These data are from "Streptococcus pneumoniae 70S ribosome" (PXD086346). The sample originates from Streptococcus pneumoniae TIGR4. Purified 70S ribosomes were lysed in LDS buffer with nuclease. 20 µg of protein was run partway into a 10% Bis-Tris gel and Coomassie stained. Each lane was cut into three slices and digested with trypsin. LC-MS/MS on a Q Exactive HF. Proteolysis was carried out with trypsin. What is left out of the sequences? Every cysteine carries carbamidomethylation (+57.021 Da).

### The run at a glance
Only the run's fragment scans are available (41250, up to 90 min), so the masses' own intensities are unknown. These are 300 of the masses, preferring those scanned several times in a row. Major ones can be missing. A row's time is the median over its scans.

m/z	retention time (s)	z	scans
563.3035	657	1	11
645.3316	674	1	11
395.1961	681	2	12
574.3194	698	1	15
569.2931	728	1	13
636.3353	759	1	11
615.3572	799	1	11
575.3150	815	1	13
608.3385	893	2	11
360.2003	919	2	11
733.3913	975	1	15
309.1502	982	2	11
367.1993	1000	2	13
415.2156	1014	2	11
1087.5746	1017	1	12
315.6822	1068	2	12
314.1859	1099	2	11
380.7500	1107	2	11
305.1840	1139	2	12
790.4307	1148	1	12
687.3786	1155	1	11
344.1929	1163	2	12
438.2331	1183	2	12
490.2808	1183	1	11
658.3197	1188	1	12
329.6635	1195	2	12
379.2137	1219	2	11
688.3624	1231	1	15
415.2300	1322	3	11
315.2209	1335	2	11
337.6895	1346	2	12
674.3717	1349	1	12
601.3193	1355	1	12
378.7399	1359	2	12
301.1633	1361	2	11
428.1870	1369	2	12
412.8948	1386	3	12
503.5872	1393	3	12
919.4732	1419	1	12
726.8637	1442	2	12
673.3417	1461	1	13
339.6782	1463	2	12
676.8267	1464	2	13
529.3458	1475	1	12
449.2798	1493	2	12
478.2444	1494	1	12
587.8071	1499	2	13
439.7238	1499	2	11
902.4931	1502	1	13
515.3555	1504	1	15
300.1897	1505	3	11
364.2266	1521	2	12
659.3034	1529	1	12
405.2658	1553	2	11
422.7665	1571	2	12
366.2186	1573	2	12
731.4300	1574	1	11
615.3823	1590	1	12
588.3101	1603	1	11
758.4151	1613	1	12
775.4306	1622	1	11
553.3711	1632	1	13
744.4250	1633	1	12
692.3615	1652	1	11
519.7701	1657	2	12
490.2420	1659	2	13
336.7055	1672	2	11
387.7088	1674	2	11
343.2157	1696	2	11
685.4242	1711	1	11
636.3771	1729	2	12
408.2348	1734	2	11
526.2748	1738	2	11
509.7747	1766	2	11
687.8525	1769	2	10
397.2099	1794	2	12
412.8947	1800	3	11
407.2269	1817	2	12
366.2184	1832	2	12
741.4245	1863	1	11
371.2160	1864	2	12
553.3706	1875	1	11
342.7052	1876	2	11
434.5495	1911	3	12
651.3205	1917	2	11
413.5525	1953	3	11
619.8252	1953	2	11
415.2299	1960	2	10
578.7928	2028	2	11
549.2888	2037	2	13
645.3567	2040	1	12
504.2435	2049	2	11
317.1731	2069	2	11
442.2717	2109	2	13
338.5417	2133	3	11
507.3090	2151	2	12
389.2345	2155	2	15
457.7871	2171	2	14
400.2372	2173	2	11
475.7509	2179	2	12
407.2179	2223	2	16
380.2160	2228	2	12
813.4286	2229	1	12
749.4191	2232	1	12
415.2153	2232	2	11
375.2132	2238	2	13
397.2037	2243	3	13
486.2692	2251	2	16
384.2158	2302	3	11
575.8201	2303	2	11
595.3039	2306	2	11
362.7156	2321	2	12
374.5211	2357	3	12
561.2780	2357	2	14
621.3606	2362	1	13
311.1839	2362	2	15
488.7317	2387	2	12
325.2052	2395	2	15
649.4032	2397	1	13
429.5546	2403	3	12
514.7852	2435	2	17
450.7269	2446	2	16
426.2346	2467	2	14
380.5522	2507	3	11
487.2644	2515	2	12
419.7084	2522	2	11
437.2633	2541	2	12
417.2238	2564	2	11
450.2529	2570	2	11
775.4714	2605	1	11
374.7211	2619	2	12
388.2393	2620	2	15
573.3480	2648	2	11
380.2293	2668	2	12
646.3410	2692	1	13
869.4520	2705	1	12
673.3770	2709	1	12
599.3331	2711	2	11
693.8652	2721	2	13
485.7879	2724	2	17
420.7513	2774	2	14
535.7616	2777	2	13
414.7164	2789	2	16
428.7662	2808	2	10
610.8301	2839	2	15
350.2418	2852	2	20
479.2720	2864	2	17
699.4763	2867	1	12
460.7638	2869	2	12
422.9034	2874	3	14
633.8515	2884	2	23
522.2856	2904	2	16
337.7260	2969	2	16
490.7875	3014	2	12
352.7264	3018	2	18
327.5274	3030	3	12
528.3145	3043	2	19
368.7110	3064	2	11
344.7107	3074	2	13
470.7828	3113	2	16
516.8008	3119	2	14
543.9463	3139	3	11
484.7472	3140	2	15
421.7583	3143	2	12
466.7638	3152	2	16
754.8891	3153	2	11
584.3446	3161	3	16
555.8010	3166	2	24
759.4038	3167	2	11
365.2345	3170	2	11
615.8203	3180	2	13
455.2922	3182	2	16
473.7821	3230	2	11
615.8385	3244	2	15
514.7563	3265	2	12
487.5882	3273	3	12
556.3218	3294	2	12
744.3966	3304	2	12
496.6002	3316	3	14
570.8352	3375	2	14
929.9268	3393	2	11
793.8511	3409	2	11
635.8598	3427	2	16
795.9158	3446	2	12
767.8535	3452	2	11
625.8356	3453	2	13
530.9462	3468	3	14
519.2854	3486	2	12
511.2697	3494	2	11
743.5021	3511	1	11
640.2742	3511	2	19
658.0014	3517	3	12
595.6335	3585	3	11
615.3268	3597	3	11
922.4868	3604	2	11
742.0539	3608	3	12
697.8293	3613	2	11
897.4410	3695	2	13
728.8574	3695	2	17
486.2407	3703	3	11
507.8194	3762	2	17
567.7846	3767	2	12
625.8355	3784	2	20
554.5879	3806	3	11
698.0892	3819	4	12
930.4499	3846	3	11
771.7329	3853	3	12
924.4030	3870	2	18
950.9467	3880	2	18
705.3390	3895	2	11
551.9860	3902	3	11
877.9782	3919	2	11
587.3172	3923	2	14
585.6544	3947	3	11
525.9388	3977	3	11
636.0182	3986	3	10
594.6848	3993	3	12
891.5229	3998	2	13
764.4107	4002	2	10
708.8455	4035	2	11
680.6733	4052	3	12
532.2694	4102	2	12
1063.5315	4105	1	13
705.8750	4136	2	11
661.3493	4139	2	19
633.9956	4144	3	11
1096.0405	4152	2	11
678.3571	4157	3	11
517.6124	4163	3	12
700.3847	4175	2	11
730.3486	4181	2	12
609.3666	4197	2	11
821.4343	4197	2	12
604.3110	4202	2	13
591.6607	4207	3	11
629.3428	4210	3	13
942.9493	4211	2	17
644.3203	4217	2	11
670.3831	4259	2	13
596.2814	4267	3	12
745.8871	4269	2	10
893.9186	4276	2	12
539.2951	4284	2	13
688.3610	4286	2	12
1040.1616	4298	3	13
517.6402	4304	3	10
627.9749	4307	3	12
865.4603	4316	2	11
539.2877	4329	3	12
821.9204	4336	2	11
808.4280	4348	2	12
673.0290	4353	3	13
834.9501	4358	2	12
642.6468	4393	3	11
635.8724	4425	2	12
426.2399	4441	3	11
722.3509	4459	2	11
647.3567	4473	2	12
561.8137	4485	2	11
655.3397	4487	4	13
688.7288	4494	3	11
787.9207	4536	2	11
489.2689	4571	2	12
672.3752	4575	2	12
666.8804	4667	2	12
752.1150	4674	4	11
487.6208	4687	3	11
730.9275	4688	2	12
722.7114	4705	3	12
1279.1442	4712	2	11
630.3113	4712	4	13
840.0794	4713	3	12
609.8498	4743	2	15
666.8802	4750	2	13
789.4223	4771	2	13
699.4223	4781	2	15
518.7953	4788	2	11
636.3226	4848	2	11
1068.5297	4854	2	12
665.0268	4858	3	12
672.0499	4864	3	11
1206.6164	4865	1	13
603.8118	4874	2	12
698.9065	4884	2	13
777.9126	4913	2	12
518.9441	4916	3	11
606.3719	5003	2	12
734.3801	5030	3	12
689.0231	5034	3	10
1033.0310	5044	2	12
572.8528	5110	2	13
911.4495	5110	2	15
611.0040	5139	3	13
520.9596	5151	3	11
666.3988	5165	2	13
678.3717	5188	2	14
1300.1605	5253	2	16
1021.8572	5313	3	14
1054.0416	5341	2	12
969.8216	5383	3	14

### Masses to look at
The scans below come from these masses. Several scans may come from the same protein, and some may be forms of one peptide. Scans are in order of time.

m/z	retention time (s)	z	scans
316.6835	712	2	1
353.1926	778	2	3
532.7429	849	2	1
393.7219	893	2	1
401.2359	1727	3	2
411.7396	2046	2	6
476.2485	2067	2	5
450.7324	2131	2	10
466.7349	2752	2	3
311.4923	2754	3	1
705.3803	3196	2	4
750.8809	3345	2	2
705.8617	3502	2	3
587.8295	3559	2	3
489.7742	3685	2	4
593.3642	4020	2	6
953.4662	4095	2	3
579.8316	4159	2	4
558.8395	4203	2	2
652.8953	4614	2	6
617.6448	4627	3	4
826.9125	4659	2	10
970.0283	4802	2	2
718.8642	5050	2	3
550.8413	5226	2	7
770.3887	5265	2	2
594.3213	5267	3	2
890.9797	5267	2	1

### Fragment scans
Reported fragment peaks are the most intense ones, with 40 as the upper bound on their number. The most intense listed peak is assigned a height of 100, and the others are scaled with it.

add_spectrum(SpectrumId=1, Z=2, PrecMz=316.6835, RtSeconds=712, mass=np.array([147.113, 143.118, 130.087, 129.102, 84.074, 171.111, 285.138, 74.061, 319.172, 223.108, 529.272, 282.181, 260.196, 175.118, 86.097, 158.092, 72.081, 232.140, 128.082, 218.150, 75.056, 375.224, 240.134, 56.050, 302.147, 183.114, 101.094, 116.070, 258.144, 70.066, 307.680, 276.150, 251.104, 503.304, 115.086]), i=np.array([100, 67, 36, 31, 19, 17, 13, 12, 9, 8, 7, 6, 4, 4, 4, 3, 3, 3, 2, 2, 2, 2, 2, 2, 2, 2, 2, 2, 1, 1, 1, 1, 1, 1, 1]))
Best hit: unidentified

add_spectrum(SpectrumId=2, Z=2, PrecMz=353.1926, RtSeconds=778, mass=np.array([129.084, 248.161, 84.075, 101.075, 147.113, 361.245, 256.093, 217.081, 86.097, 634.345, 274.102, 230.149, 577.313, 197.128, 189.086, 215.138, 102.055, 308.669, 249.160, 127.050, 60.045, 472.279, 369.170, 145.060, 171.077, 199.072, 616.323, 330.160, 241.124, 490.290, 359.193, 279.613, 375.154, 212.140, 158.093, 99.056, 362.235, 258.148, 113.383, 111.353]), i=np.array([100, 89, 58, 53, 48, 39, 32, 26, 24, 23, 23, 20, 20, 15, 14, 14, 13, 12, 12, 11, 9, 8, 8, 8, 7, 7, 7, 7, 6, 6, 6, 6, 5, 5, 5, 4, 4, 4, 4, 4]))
Best hit: AGSEITK
How sure: 99%
Peak annotations:
mz,ion
60.045,imm. S
86.097,imm. L/I
102.055,imm. E
147.113,y(1)+
230.149,y(2)-H2O+
248.161,y(2)+
256.093,GSE-H2O internal
274.102,GSE internal
308.669,y(6)-H2O++
361.245,y(3)+
472.279,y(4)-H2O+
490.290,y(4)+
577.313,y(5)+
616.323,y(6)-H2O+
634.345,y(6)+

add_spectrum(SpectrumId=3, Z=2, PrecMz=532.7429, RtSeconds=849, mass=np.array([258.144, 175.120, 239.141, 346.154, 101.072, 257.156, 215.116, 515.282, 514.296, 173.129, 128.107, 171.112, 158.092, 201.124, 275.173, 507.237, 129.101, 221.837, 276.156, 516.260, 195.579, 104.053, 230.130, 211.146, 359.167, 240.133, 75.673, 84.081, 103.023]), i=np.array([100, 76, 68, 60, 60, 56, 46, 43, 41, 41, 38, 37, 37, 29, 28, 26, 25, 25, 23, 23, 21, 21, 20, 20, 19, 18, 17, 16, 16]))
Best hit: VTDNQMNSR
How sure: 90%
Peak annotations:
mz,ion
101.072,imm. Q
104.053,imm. M
158.092,y(1)-NH3+
173.129,a(2)+
175.120,y(1)+
201.124,b(2)+
359.167,y(3)-NH3+
507.237,y(4)+

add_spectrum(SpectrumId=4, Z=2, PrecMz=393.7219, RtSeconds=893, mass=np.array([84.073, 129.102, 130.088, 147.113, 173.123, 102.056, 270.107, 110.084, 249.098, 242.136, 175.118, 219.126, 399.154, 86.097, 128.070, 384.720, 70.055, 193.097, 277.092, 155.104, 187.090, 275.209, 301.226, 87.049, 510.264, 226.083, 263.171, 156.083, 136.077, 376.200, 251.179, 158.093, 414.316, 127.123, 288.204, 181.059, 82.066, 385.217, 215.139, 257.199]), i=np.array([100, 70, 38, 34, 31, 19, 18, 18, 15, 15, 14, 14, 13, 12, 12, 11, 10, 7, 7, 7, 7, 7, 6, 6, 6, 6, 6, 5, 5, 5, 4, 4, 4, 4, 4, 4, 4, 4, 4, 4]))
Best hit: [Gln->pyro-Glu]-QTGELKK
How sure: 98%
Peak annotations:
mz,ion
86.097,imm. L/I
102.056,imm. E
129.102,y(1)-H2O+
130.088,y(1)-NH3+
147.113,y(1)+
257.199,y(2)-H2O+
270.107,b(3)+
275.209,y(2)+
384.720,prec-H2O++
399.154,b(4)+

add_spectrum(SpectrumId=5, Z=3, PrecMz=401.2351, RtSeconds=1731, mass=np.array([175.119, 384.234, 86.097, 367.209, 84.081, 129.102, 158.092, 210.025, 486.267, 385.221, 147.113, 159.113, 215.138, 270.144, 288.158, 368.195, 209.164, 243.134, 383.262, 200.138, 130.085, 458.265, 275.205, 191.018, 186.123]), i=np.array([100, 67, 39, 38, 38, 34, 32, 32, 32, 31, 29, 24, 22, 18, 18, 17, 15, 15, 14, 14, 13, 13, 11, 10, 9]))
Best hit: no peptide assigned

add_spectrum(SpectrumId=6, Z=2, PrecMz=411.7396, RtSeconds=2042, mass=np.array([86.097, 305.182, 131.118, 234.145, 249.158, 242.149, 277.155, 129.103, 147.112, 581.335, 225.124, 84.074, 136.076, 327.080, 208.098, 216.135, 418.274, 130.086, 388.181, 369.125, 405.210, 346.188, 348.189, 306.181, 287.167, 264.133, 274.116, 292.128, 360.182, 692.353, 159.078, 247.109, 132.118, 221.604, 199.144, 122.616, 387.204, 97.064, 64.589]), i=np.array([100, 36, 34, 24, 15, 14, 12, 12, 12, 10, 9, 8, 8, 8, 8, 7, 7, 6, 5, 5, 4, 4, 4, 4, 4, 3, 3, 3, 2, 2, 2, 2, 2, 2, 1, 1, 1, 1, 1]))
Best hit: LQYIASK
How sure: 99%
Peak annotations:
mz,ion
86.097,imm. L/I
129.103,y(1)-H2O+
130.086,y(1)-NH3+
136.076,imm. Y
147.112,y(1)+
159.078,AS internal
216.135,y(2)-H2O+
225.124,b(2)-NH3+
234.145,y(2)+
242.149,b(2)+
249.158,YI-CO internal
264.133,QY-CO internal
277.155,YI internal
287.167,y(3)-H2O+
292.128,QY internal
305.182,y(3)+
346.188,y(6)-H2O++
348.189,YIA internal
387.204,b(3)-H2O+
388.181,b(3)-NH3+
405.210,b(3)+
418.274,y(4)+
581.335,y(5)+
692.353,y(6)-NH3+

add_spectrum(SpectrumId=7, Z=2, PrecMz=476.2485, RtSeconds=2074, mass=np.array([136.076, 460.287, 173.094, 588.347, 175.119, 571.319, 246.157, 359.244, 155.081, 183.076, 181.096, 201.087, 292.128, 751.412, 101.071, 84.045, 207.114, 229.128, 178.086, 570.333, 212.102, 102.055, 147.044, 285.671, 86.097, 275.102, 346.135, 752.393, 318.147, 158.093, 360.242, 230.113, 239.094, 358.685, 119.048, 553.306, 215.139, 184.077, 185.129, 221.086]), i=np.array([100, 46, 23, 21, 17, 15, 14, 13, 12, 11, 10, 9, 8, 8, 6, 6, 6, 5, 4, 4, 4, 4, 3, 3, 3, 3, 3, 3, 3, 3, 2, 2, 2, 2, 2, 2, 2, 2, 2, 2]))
Best hit: EAYQTLAR
How sure: 99%
Peak annotations:
mz,ion
84.045,imm. E-H2O
86.097,imm. L/I
101.071,imm. Q
102.055,a(1)+
136.076,imm. Y
158.093,y(1)-NH3+
173.094,a(2)+
175.119,y(1)+
183.076,b(2)-H2O+
185.129,LA internal
201.087,b(2)+
212.102,QT-H2O internal
215.139,TL internal
229.128,y(2)-NH3+
230.113,QT internal
246.157,y(2)+
285.671,y(5)-H2O++
292.128,YQ internal
346.135,b(3)-H2O+
359.244,y(3)+
460.287,y(4)+
570.333,y(5)-H2O+
571.319,y(5)-NH3+
588.347,y(5)+
751.412,y(6)+

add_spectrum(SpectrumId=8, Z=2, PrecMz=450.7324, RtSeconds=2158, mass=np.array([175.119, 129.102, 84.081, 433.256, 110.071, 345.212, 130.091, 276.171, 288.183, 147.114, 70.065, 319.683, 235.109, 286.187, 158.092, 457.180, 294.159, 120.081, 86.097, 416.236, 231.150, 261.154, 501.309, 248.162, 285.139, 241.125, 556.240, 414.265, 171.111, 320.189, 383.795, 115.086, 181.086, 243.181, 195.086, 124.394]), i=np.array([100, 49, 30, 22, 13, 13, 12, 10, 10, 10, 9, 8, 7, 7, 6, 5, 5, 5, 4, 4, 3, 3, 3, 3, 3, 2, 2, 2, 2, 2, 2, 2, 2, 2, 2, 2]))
Best hit: none found

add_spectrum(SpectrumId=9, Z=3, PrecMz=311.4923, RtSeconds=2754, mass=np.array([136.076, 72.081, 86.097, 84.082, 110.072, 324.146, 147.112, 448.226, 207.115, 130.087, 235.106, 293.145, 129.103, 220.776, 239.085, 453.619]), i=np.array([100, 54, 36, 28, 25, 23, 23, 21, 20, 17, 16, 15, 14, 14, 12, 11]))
Best hit: AYIHWDK
How sure: 98%
Peak annotations:
mz,ion
84.082,imm. K-NH3
86.097,imm. L/I
110.072,imm. H
129.103,y(1)-H2O+
130.087,y(1)-NH3+
136.076,imm. Y
147.112,y(1)+
207.115,a(2)+
235.106,b(2)+
293.145,y(4)++
324.146,HW internal
448.226,y(3)+

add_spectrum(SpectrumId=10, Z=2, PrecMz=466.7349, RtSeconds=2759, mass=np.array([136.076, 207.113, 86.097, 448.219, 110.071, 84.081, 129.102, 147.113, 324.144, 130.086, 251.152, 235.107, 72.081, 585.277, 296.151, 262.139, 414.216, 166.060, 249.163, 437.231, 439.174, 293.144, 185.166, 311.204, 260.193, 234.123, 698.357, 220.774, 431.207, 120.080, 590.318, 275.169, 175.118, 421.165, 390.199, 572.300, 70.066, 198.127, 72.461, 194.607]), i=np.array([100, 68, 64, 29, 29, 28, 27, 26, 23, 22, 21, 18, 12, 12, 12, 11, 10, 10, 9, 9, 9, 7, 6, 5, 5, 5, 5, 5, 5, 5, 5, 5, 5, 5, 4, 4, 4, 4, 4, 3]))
Same neutral mass as scan 9, at another charge and at about the same time. Recurring here: scan 9's b(2)+, y(1)+, y(3)+ and y(4)++.
Best hit: AYIHWDK
How sure: 99%
Peak annotations:
mz,ion
84.081,imm. K-NH3
86.097,imm. L/I
110.071,imm. H
129.102,y(1)-H2O+
130.086,y(1)-NH3+
136.076,imm. Y
147.113,y(1)+
207.113,a(2)+
234.123,b(4)-H2O++
235.107,b(2)+
251.152,IH internal
262.139,y(2)+
293.144,y(4)++
296.151,HW-CO internal
324.144,HW internal
414.216,YIH internal
437.231,IHW internal
439.174,HWD internal
448.219,y(3)+
585.277,y(4)+
698.357,y(5)+

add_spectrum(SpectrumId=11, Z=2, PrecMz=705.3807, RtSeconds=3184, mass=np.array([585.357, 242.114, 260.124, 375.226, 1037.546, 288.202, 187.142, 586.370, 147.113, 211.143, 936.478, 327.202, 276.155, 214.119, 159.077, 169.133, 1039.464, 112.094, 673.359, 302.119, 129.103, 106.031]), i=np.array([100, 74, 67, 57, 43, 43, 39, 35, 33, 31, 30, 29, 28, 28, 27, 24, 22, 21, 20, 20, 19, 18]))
Best hit: TGTITTSYPIVEK
How sure: 99%
Peak annotations:
mz,ion
129.103,y(1)-H2O+
147.113,y(1)+
159.077,b(2)+
211.143,PI internal
242.114,b(3)-H2O+
260.124,b(3)+
276.155,y(2)+
375.226,y(3)+
585.357,y(5)+
1037.546,y(9)+

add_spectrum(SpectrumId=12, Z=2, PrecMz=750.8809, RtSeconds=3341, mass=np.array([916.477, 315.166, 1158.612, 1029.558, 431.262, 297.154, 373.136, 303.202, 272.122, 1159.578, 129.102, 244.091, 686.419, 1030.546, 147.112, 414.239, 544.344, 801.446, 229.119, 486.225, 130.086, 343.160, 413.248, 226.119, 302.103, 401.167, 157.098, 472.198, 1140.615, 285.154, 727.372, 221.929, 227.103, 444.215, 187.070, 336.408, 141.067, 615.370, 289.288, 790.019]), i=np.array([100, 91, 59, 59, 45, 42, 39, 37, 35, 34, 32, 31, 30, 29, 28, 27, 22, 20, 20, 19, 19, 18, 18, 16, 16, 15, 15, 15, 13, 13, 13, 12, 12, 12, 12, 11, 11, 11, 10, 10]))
Best hit: AN[Deamidated]GVEIDDAAIQGVK
How sure: 98%
Peak annotations:
mz,ion
129.102,y(1)-H2O+
130.086,y(1)-NH3+
147.112,y(1)+
157.098,GV internal
187.070,b(2)+
229.119,VE internal
244.091,b(3)+
272.122,N[Deamidated]GV internal
285.154,QGV internal
303.202,y(3)+
315.166,a(4)+
343.160,b(4)+
373.136,DDAA internal
401.167,N[Deamidated]GVE internal
413.248,y(4)-H2O+
414.239,y(4)-NH3+
431.262,y(4)+
472.198,b(5)+
544.344,y(5)+
615.370,y(6)+
686.419,y(7)+
801.446,y(8)+
916.477,y(9)+
1029.558,y(10)+
1158.612,y(11)+

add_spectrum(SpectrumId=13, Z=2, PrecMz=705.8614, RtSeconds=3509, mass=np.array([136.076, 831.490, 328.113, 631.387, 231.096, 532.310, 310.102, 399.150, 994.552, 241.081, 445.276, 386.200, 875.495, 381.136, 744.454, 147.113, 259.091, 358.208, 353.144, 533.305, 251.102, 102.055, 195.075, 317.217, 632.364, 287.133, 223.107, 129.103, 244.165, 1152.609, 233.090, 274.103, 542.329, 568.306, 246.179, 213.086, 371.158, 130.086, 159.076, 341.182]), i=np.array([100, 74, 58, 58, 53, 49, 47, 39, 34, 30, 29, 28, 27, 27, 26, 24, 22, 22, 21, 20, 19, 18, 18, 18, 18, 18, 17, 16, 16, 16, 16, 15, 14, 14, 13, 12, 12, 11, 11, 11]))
Best hit: EESAYSIVSGAAVK
How sure: 99%
Peak annotations:
mz,ion
102.055,a(1)+
129.103,y(1)-H2O+
130.086,y(1)-NH3+
136.076,imm. Y
147.113,y(1)+
159.076,SA internal
223.107,YS-CO internal
231.096,a(2)+
233.090,YS-H2O internal
241.081,b(2)-H2O+
246.179,y(2)+
251.102,YS internal
259.091,b(2)+
287.133,SGAA internal
317.217,y(3)+
328.113,b(3)-H2O+
399.150,b(4)-H2O+
445.276,y(5)+
532.310,y(6)+
533.305,y(11)++
568.306,y(12)-NH3++
631.387,y(7)+
744.454,y(8)+
831.490,y(9)+
994.552,y(10)+
1152.609,y(12)+

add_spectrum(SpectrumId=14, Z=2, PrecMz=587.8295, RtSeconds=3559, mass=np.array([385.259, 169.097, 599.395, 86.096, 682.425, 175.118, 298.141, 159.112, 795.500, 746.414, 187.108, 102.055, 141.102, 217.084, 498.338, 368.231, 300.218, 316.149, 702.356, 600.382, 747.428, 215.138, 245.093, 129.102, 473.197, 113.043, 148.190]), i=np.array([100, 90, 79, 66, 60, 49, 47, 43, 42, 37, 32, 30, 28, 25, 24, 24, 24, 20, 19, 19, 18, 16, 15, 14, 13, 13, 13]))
Best hit: VSELM[Oxidation]TLPIR
How sure: 99%
Peak annotations:
mz,ion
86.096,imm. L/I
102.055,imm. E
159.112,a(2)+
169.097,b(2)-H2O+
175.118,y(1)+
187.108,b(2)+
215.138,TL internal
298.141,b(3)-H2O+
316.149,b(3)+
368.231,y(3)-NH3+
385.259,y(3)+
498.338,y(4)+
599.395,y(5)+
682.425,y(6)-CH4SO+
746.414,y(6)+

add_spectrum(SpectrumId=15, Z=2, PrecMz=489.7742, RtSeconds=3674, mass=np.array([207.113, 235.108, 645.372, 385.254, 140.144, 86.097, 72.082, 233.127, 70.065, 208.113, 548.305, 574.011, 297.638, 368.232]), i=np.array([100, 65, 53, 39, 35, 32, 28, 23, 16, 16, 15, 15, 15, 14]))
Best hit: SFVPYPIR
How sure: 90%
Peak annotations:
mz,ion
70.065,imm. P
72.082,imm. V
86.097,imm. L/I
207.113,a(2)+
235.108,b(2)+
368.232,y(3)-NH3+
385.254,y(3)+
645.372,y(5)+

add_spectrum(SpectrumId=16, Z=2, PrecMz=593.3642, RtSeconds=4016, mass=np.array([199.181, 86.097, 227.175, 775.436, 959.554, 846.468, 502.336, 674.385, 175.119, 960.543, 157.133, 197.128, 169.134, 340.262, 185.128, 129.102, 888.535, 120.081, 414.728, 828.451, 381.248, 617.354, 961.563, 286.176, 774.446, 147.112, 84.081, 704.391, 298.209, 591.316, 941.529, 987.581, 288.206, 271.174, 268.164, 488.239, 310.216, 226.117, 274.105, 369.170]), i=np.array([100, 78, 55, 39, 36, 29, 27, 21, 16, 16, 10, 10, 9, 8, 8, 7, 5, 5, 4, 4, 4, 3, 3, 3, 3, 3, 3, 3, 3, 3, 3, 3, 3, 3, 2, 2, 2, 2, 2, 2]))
Best hit: LILATGDTLIR
How sure: 99%
Peak annotations:
mz,ion
86.097,imm. L/I
157.133,LA-CO internal
175.119,y(1)+
185.128,LA internal
199.181,a(2)+
227.175,b(2)+
268.164,LAT-H2O internal
271.174,y(2)-NH3+
274.105,TGD internal
286.176,LAT internal
288.206,y(2)+
340.262,b(3)+
414.728,y(8)-H2O++
502.336,y(4)+
617.354,y(5)+
674.385,y(6)+
775.436,y(7)+
828.451,y(8)-H2O+
846.468,y(8)+
959.554,y(9)+

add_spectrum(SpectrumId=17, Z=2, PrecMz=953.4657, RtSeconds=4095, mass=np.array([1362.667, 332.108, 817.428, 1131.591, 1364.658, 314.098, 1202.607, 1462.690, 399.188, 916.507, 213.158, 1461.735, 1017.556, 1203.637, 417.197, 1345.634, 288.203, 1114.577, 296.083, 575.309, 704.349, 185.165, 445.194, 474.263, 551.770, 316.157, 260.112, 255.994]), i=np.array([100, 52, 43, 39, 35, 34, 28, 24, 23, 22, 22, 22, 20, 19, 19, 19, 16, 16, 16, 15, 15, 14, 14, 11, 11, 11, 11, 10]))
Best hit: ESDLVCANTVLETGELR
How sure: 99%
Peak annotations:
mz,ion
185.165,LV-CO internal
213.158,LV internal
288.203,y(2)+
314.098,b(3)-H2O+
332.108,b(3)+
417.197,a(4)+
445.194,b(4)+
474.263,y(4)+
575.309,y(5)+
704.349,y(6)+
817.428,y(7)+
916.507,y(8)+
1017.556,y(9)+
1114.577,y(10)-NH3+
1131.591,y(10)+
1345.634,y(12)-NH3+
1362.667,y(12)+
1461.735,y(13)+

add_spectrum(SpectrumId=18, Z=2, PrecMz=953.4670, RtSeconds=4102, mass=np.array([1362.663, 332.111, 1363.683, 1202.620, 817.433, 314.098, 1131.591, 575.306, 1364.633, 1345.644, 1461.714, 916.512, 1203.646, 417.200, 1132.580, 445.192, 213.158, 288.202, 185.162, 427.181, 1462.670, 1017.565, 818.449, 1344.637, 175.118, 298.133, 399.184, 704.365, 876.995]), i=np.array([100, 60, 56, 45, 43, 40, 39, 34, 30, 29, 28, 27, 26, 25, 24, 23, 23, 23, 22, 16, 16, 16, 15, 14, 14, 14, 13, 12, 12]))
The same precursor as scan 17 and at about the same time. Shared peaks include that scan's y(5)+, y(6)+, y(7)+, y(8)+, y(9)+, y(10)+, y(12)+ and y(13)+.
Best hit: ESDLVCANTVLETGELR
How sure: 99%
Peak annotations:
mz,ion
175.118,y(1)+
185.162,LV-CO internal
213.158,LV internal
288.202,y(2)+
314.098,b(3)-H2O+
332.111,b(3)+
427.181,b(4)-H2O+
445.192,b(4)+
575.306,y(5)+
704.365,y(6)+
817.433,y(7)+
916.512,y(8)+
1017.565,y(9)+
1131.591,y(10)+
1202.620,y(11)+
1344.637,y(12)-H2O+
1345.644,y(12)-NH3+
1362.663,y(12)+
1461.714,y(13)+

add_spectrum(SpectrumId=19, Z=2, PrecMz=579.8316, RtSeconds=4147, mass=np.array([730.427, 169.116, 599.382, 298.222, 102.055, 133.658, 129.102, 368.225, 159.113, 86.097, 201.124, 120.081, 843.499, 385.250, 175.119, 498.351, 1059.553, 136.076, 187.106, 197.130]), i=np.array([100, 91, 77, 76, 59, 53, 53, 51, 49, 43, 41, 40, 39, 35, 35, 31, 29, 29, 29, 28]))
Against scan 14, the neutral mass is about 16.00 Da lighter. Shared peaks include scan 14's b(2)+, y(1)+, y(3)+ and y(5)+. Moved by the same mass: that scan's y(6)+ to 730.427.
Best hit: VSELMTLPIR
How sure: 99%
Peak annotations:
mz,ion
86.097,imm. L/I
102.055,imm. E
159.113,a(2)+
175.119,y(1)+
187.106,b(2)+
368.225,y(3)-NH3+
385.250,y(3)+
599.382,y(5)+
730.427,y(6)+
843.499,y(7)+

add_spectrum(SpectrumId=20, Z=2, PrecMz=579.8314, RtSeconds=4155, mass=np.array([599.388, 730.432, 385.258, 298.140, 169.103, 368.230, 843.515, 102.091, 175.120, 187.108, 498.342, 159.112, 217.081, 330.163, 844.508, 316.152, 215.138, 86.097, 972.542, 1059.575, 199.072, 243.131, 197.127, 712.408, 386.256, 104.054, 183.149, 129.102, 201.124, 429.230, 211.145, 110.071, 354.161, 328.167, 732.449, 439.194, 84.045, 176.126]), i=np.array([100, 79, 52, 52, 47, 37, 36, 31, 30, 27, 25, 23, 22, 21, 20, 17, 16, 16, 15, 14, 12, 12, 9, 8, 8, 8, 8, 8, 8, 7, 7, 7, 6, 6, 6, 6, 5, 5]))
The same precursor as scan 19 and at about the same time. Recurring here: scan 19's b(2)+, y(1)+, y(3)+, y(5)+, y(6)+ and y(7)+.
Best hit: VSELMTLPIR
How sure: 99%
Peak annotations:
mz,ion
84.045,imm. E-H2O
86.097,imm. L/I
104.054,imm. M
159.112,a(2)+
175.120,y(1)+
176.126,y(1)+ M+1
183.149,LP-CO internal
187.108,b(2)+
197.127,TL-H2O internal
199.072,SE-H2O internal
211.145,LP internal
215.138,TL internal
217.081,SE internal
298.140,b(3)-H2O+
316.152,b(3)+
368.230,y(3)-NH3+
385.258,y(3)+
429.230,b(4)+
498.342,y(4)+
599.388,y(5)+
730.432,y(6)+
843.515,y(7)+

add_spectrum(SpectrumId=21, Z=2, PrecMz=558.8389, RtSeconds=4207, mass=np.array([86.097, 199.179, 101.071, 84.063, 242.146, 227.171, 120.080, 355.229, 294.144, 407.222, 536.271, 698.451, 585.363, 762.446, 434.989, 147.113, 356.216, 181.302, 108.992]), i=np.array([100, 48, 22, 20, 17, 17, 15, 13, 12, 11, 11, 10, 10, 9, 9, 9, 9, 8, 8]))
Best hit: ILQLIELM[Oxidation]K
How sure: 50%
Alternative assignments: LLQLIELM[Oxidation]K, probability 50%
These differ only by I and L, which have the same mass.
Peak annotations for the first candidate:
mz,ion
86.097,imm. L/I
101.071,imm. Q
147.113,y(1)+
199.179,a(2)+
227.171,b(2)+
242.146,LQ internal
294.144,y(2)+
355.229,b(3)+
356.216,LIE internal
407.222,y(3)+
536.271,y(4)+
762.446,y(6)+

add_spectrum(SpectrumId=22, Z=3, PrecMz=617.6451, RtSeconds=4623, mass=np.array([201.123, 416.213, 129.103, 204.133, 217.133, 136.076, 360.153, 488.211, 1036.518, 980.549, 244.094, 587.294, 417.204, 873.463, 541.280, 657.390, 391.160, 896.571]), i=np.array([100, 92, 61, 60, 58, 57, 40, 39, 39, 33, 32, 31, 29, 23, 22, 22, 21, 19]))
Best hit: DLPFDQVYTDLKPDGK
How sure: 90%
Peak annotations:
mz,ion
129.103,y(1)-H2O+
136.076,imm. Y
201.123,a(2)+
204.133,y(2)+
244.094,DQ internal
360.153,PFD internal
391.160,FDQ internal
416.213,y(4)+
488.211,PFDQ internal
657.390,y(6)+
873.463,y(8)+
1036.518,y(9)+

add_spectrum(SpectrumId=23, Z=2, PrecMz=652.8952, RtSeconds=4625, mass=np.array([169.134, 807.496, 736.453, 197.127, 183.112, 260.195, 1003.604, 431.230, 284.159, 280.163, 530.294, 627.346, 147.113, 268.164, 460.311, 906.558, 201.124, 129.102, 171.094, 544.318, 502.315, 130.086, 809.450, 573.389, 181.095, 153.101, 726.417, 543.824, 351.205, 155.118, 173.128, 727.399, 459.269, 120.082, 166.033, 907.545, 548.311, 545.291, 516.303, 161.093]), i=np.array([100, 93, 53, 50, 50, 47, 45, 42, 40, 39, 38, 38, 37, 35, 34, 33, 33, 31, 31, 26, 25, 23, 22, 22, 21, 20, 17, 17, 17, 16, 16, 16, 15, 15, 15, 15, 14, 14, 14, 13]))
Best hit: ISTPVAYLTVIK
How sure: 99%
Peak annotations:
mz,ion
129.102,y(1)-H2O+
130.086,y(1)-NH3+
147.113,y(1)+
169.134,PV-CO internal
173.128,a(2)+
183.112,b(2)-H2O+
197.127,PV internal
201.124,b(2)+
260.195,y(2)+
268.164,PVA internal
284.159,b(3)-H2O+
431.230,PVAY internal
460.311,y(4)+
502.315,y(9)++
543.824,y(10)-H2O++
544.318,y(10)-NH3++
573.389,y(5)+
736.453,y(6)+
807.496,y(7)+
906.558,y(8)+
1003.604,y(9)+

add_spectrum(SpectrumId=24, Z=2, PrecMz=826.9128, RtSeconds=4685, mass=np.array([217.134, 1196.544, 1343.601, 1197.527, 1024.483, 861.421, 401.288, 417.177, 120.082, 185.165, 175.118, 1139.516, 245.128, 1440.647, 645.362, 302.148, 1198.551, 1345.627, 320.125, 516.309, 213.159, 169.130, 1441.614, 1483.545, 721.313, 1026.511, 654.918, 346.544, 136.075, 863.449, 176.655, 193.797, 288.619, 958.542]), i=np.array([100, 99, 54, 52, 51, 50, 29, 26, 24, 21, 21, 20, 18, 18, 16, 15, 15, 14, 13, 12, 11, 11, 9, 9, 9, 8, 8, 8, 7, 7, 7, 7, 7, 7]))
Best hit: VLPFGDYSEEDILR
How sure: 99%
Peak annotations:
mz,ion
120.082,imm. F
136.075,imm. Y
175.118,y(1)+
185.165,a(2)+
213.159,b(2)+
217.134,PF-CO internal
245.128,PF internal
302.148,PFG internal
320.125,FGD internal
401.288,y(3)+
417.177,PFGD internal
516.309,y(4)+
645.362,y(5)+
861.421,y(7)+
1024.483,y(8)+
1139.516,y(9)+
1196.544,y(10)+
1343.601,y(11)+
1440.647,y(12)+

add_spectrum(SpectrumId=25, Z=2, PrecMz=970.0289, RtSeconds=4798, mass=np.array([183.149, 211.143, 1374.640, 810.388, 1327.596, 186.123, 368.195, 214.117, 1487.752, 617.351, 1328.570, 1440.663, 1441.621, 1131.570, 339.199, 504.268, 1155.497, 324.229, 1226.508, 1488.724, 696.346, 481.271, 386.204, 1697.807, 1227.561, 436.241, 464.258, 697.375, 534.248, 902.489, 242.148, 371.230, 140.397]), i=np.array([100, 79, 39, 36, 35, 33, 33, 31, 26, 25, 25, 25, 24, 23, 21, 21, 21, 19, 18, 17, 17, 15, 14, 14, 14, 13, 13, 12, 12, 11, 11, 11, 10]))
Best hit: GAIPIINENDSVVIDELK
How sure: 85%
Peak annotations:
mz,ion
242.148,b(3)+
339.199,b(4)+
371.230,y(3)-H2O+
504.268,y(4)+
617.351,y(5)+
1131.570,y(10)+
1374.640,y(12)+
1487.752,y(13)+

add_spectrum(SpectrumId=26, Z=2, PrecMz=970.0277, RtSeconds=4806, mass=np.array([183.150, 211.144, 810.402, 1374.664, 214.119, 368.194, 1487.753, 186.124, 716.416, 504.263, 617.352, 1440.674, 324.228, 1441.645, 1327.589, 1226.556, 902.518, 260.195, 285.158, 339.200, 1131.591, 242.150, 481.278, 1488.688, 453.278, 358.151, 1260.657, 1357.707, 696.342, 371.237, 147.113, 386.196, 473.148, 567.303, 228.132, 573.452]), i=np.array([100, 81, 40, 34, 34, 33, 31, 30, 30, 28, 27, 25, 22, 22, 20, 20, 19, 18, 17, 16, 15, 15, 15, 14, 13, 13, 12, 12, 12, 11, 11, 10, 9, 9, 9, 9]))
The same precursor as scan 25 and at about the same time. The peaks in common include scan 25's b(3)+, b(4)+, y(4)+, y(5)+, y(10)+, y(12)+ and y(13)+.
Best hit: GAIPIINENDSVVIDELK
How sure: 99%
Peak annotations:
mz,ion
147.113,y(1)+
242.150,b(3)+
260.195,y(2)+
324.228,IPI internal
339.200,b(4)+
504.263,y(4)+
617.352,y(5)+
716.416,y(6)+
902.518,y(8)+
1131.591,y(10)+
1374.664,y(12)+
1487.753,y(13)+

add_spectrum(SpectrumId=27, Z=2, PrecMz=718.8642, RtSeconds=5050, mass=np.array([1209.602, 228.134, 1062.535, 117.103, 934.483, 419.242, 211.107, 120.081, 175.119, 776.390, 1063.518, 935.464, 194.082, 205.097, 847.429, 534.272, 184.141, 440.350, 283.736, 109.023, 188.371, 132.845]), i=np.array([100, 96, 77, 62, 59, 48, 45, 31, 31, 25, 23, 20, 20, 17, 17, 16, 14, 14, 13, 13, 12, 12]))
Best hit: VQFGASALEDMLR
How sure: 99%
Peak annotations:
mz,ion
120.081,imm. F
175.119,y(1)+
205.097,FG internal
211.107,b(2)-NH3+
228.134,b(2)+
419.242,y(3)+
534.272,y(4)+
776.390,y(6)+
847.429,y(7)+
934.483,y(8)+
1062.535,y(10)+
1209.602,y(11)+

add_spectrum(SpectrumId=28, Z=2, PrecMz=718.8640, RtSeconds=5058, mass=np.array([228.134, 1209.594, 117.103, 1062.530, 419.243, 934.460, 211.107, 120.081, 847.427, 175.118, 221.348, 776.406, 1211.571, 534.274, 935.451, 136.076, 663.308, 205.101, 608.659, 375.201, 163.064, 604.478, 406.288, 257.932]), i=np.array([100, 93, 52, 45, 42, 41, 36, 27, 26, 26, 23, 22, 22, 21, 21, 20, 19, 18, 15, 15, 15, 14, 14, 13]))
The same precursor as scan 27 and at about the same time. The peaks in common include scan 27's b(2)+, y(1)+, y(3)+, y(4)+, y(6)+, y(7)+, y(10)+ and y(11)+.
Best hit: VQFGASALEDMLR
How sure: 99%
Peak annotations:
mz,ion
120.081,imm. F
175.118,y(1)+
211.107,b(2)-NH3+
228.134,b(2)+
375.201,b(3)+
419.243,y(3)+
534.274,y(4)+
663.308,y(5)+
776.406,y(6)+
847.427,y(7)+
934.460,y(8)+
1062.530,y(10)+
1209.594,y(11)+

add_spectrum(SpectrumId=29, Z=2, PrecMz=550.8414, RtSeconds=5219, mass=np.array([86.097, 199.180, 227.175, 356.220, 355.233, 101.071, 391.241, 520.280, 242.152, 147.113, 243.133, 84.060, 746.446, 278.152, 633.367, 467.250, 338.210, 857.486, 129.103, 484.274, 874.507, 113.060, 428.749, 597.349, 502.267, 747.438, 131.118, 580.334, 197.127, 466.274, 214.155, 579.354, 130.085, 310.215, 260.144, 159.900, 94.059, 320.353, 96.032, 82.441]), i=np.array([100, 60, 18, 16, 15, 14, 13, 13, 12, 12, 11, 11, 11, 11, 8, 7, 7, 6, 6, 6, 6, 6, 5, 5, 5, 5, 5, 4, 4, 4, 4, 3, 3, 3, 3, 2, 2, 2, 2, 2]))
Best hit: ILQLIELMK
How sure: 50%
Alternative assignments: LLQLIELMK, probability 50%
These differ only by I and L, which have the same mass.
Peak annotations for the first candidate:
mz,ion
86.097,imm. L/I
101.071,imm. Q
129.103,y(1)-H2O+
130.085,y(1)-NH3+
147.113,y(1)+
199.180,a(2)+
214.155,LQ-CO internal
227.175,b(2)+
242.152,LQ internal
243.133,IE internal
260.144,y(2)-H2O+
278.152,y(2)+
338.210,b(3)-NH3+
355.233,b(3)+
356.220,LIE internal
391.241,y(3)+
428.749,y(7)-H2O++
484.274,QLIE internal
502.267,y(4)-H2O+
520.280,y(4)+
633.367,y(5)+
746.446,y(6)+
857.486,y(7)-NH3+
874.507,y(7)+

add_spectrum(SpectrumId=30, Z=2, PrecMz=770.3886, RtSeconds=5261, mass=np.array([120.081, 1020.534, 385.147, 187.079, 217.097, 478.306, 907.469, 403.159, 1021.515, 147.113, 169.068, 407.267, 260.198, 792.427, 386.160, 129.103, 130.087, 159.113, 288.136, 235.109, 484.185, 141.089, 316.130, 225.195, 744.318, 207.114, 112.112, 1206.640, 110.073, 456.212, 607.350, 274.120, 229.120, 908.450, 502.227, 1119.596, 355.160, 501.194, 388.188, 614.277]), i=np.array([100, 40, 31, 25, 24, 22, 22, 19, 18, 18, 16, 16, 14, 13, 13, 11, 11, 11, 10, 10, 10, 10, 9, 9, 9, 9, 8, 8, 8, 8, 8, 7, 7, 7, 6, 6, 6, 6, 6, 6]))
Best hit: EGFSVLDNAEAFLK
How sure: 99%
Peak annotations:
mz,ion
120.081,imm. F
129.103,y(1)-H2O+
130.087,y(1)-NH3+
147.113,y(1)+
207.114,FS-CO internal
217.097,FS-H2O internal
229.120,LD internal
235.109,FS internal
260.198,y(2)+
316.130,b(3)-H2O+
403.159,b(4)-H2O+
407.267,y(3)+
478.306,y(4)+
502.227,b(5)-H2O+
607.350,y(5)+
792.427,y(7)+
907.469,y(8)+
1020.534,y(9)+
1119.596,y(10)+
1206.640,y(11)+

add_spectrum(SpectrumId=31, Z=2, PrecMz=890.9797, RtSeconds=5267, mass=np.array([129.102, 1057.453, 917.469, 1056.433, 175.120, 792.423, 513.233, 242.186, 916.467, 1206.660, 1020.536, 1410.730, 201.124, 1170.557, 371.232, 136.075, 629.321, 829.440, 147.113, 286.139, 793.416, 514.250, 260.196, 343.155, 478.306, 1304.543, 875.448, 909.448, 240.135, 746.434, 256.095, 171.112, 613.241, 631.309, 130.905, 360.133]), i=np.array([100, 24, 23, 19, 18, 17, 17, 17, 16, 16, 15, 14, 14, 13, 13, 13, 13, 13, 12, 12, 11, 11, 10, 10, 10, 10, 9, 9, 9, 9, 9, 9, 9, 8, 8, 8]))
Relative to scan 30, this peptide measures about 241.18 Da heavier. Shared peaks include that scan's y(1)+, y(2)+, y(4)+, y(7)+, y(9)+ and y(11)+.
Best hit: IKEGFSVLDNAEAFLK
How sure: 99%
Peak annotations:
mz,ion
129.102,y(1)-H2O+
147.113,y(1)+
242.186,b(2)+
260.196,y(2)+
371.232,b(3)+
478.306,y(4)+
792.423,y(7)+
1020.536,y(9)+
1206.660,y(11)+
1410.730,y(13)+

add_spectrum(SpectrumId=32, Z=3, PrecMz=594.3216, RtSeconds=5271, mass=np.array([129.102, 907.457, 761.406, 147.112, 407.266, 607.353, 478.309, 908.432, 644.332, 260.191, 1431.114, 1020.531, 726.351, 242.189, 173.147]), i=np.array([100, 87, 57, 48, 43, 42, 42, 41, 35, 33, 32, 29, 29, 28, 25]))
The same neutral mass as scan 31, in a different charge state and at about the same time. The peaks in common include that scan's b(2)+, y(1)+, y(4)+ and y(9)+.
Best hit: IKEGFSVLDNAEAFLK
How sure: 90%
Peak annotations:
mz,ion
129.102,y(1)-H2O+
147.112,y(1)+
242.189,b(2)+
407.266,y(3)+
478.309,y(4)+
607.353,y(5)+
644.332,b(6)-H2O+
761.406,b(7)+
907.457,y(8)+
1020.531,y(9)+

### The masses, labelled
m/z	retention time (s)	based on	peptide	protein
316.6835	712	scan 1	unknown	-
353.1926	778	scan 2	AGSEITK	PTS system, mannose-specific IID component (A0A0H2UNG8)
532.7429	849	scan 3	VTDNQMNSR	Cd(2+)-exporting ATPase (A0A0H2US09)
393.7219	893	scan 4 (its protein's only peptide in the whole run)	[Gln->pyro-Glu]-QTGELKK	repB (rests on one peptide)
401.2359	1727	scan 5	unknown	-
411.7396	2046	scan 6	LQYIASK	Cd(2+)-exporting ATPase (A0A0H2US09)
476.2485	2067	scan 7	EAYQTLAR	Cd(2+)-exporting ATPase (A0A0H2US09)
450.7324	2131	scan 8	unknown	-
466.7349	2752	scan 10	AYIHWDK	PTS system, mannose-specific IID component (A0A0H2UNG8)
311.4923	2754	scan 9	AYIHWDK	PTS system, mannose-specific IID component (A0A0H2UNG8)
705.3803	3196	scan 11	TGTITTSYPIVEK	Cd(2+)-exporting ATPase (A0A0H2US09)
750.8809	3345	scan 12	AN[Deamidated]GVEIDDAAIQGVK	PTS system, mannose-specific IID component (A0A0H2UNG8)
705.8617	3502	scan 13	EESAYSIVSGAAVK	Cd(2+)-exporting ATPase (A0A0H2US09)
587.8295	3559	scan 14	VSELM[Oxidation]TLPIR	Cd(2+)-exporting ATPase (A0A0H2US09)
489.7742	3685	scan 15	SFVPYPIR	Cd(2+)-exporting ATPase (A0A0H2US09)
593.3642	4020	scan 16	LILATGDTLIR	Cd(2+)-exporting ATPase (A0A0H2US09)
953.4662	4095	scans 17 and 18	ESDLVCANTVLETGELR	Cd(2+)-exporting ATPase (A0A0H2US09)
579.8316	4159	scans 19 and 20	VSELMTLPIR	Cd(2+)-exporting ATPase (A0A0H2US09)
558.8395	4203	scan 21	ILQLIELM[Oxidation]K (I or L uncertain)	Cd(2+)-exporting ATPase (A0A0H2US09)
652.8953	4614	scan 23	ISTPVAYLTVIK	Cd(2+)-exporting ATPase (A0A0H2US09)
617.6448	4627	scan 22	DLPFDQVYTDLKPDGK	Cd(2+)-exporting ATPase (A0A0H2US09)
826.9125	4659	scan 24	VLPFGDYSEEDILR	Cd(2+)-exporting ATPase (A0A0H2US09)
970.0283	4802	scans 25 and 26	GAIPIINENDSVVIDELK	proB
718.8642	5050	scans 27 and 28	VQFGASALEDMLR	proB
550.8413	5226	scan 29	ILQLIELMK (I or L uncertain)	Cd(2+)-exporting ATPase (A0A0H2US09)
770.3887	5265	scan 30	EGFSVLDNAEAFLK	Cd(2+)-exporting ATPase (A0A0H2US09)
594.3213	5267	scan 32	IKEGFSVLDNAEAFLK	Cd(2+)-exporting ATPase (A0A0H2US09)
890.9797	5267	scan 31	IKEGFSVLDNAEAFLK	Cd(2+)-exporting ATPase (A0A0H2US09)

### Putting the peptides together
- Scans 2, 9, 10 and 12: 3 peptides of PTS system, mannose-specific IID component (SP_0282, A0A0H2UNG8). These scans cover residues 87-101, 165-171 and 218-224 of its 303 residues.
- Scans 3, 6, 7, 11, 13, 14, 15, 16, 17, 18, 19, 20, 21, 22, 23, 24, 29, 30, 31 and 32: 15 peptides of Cd(2+)-exporting ATPase (SP_2101, A0A0H2US09). These scans cover residues 55-70, 77-86, 88-101, 107-114, 128-135, 255-271, 274-291, 346-357, 386-412, 447-453, 533-543 and 550-565 of its 687 residues.
- Scans 25, 26, 27 and 28: 2 peptides of Glutamate 5-kinase (proB, Q97R95). These scans cover residues 127-144 and 329-341 of its 369 residues.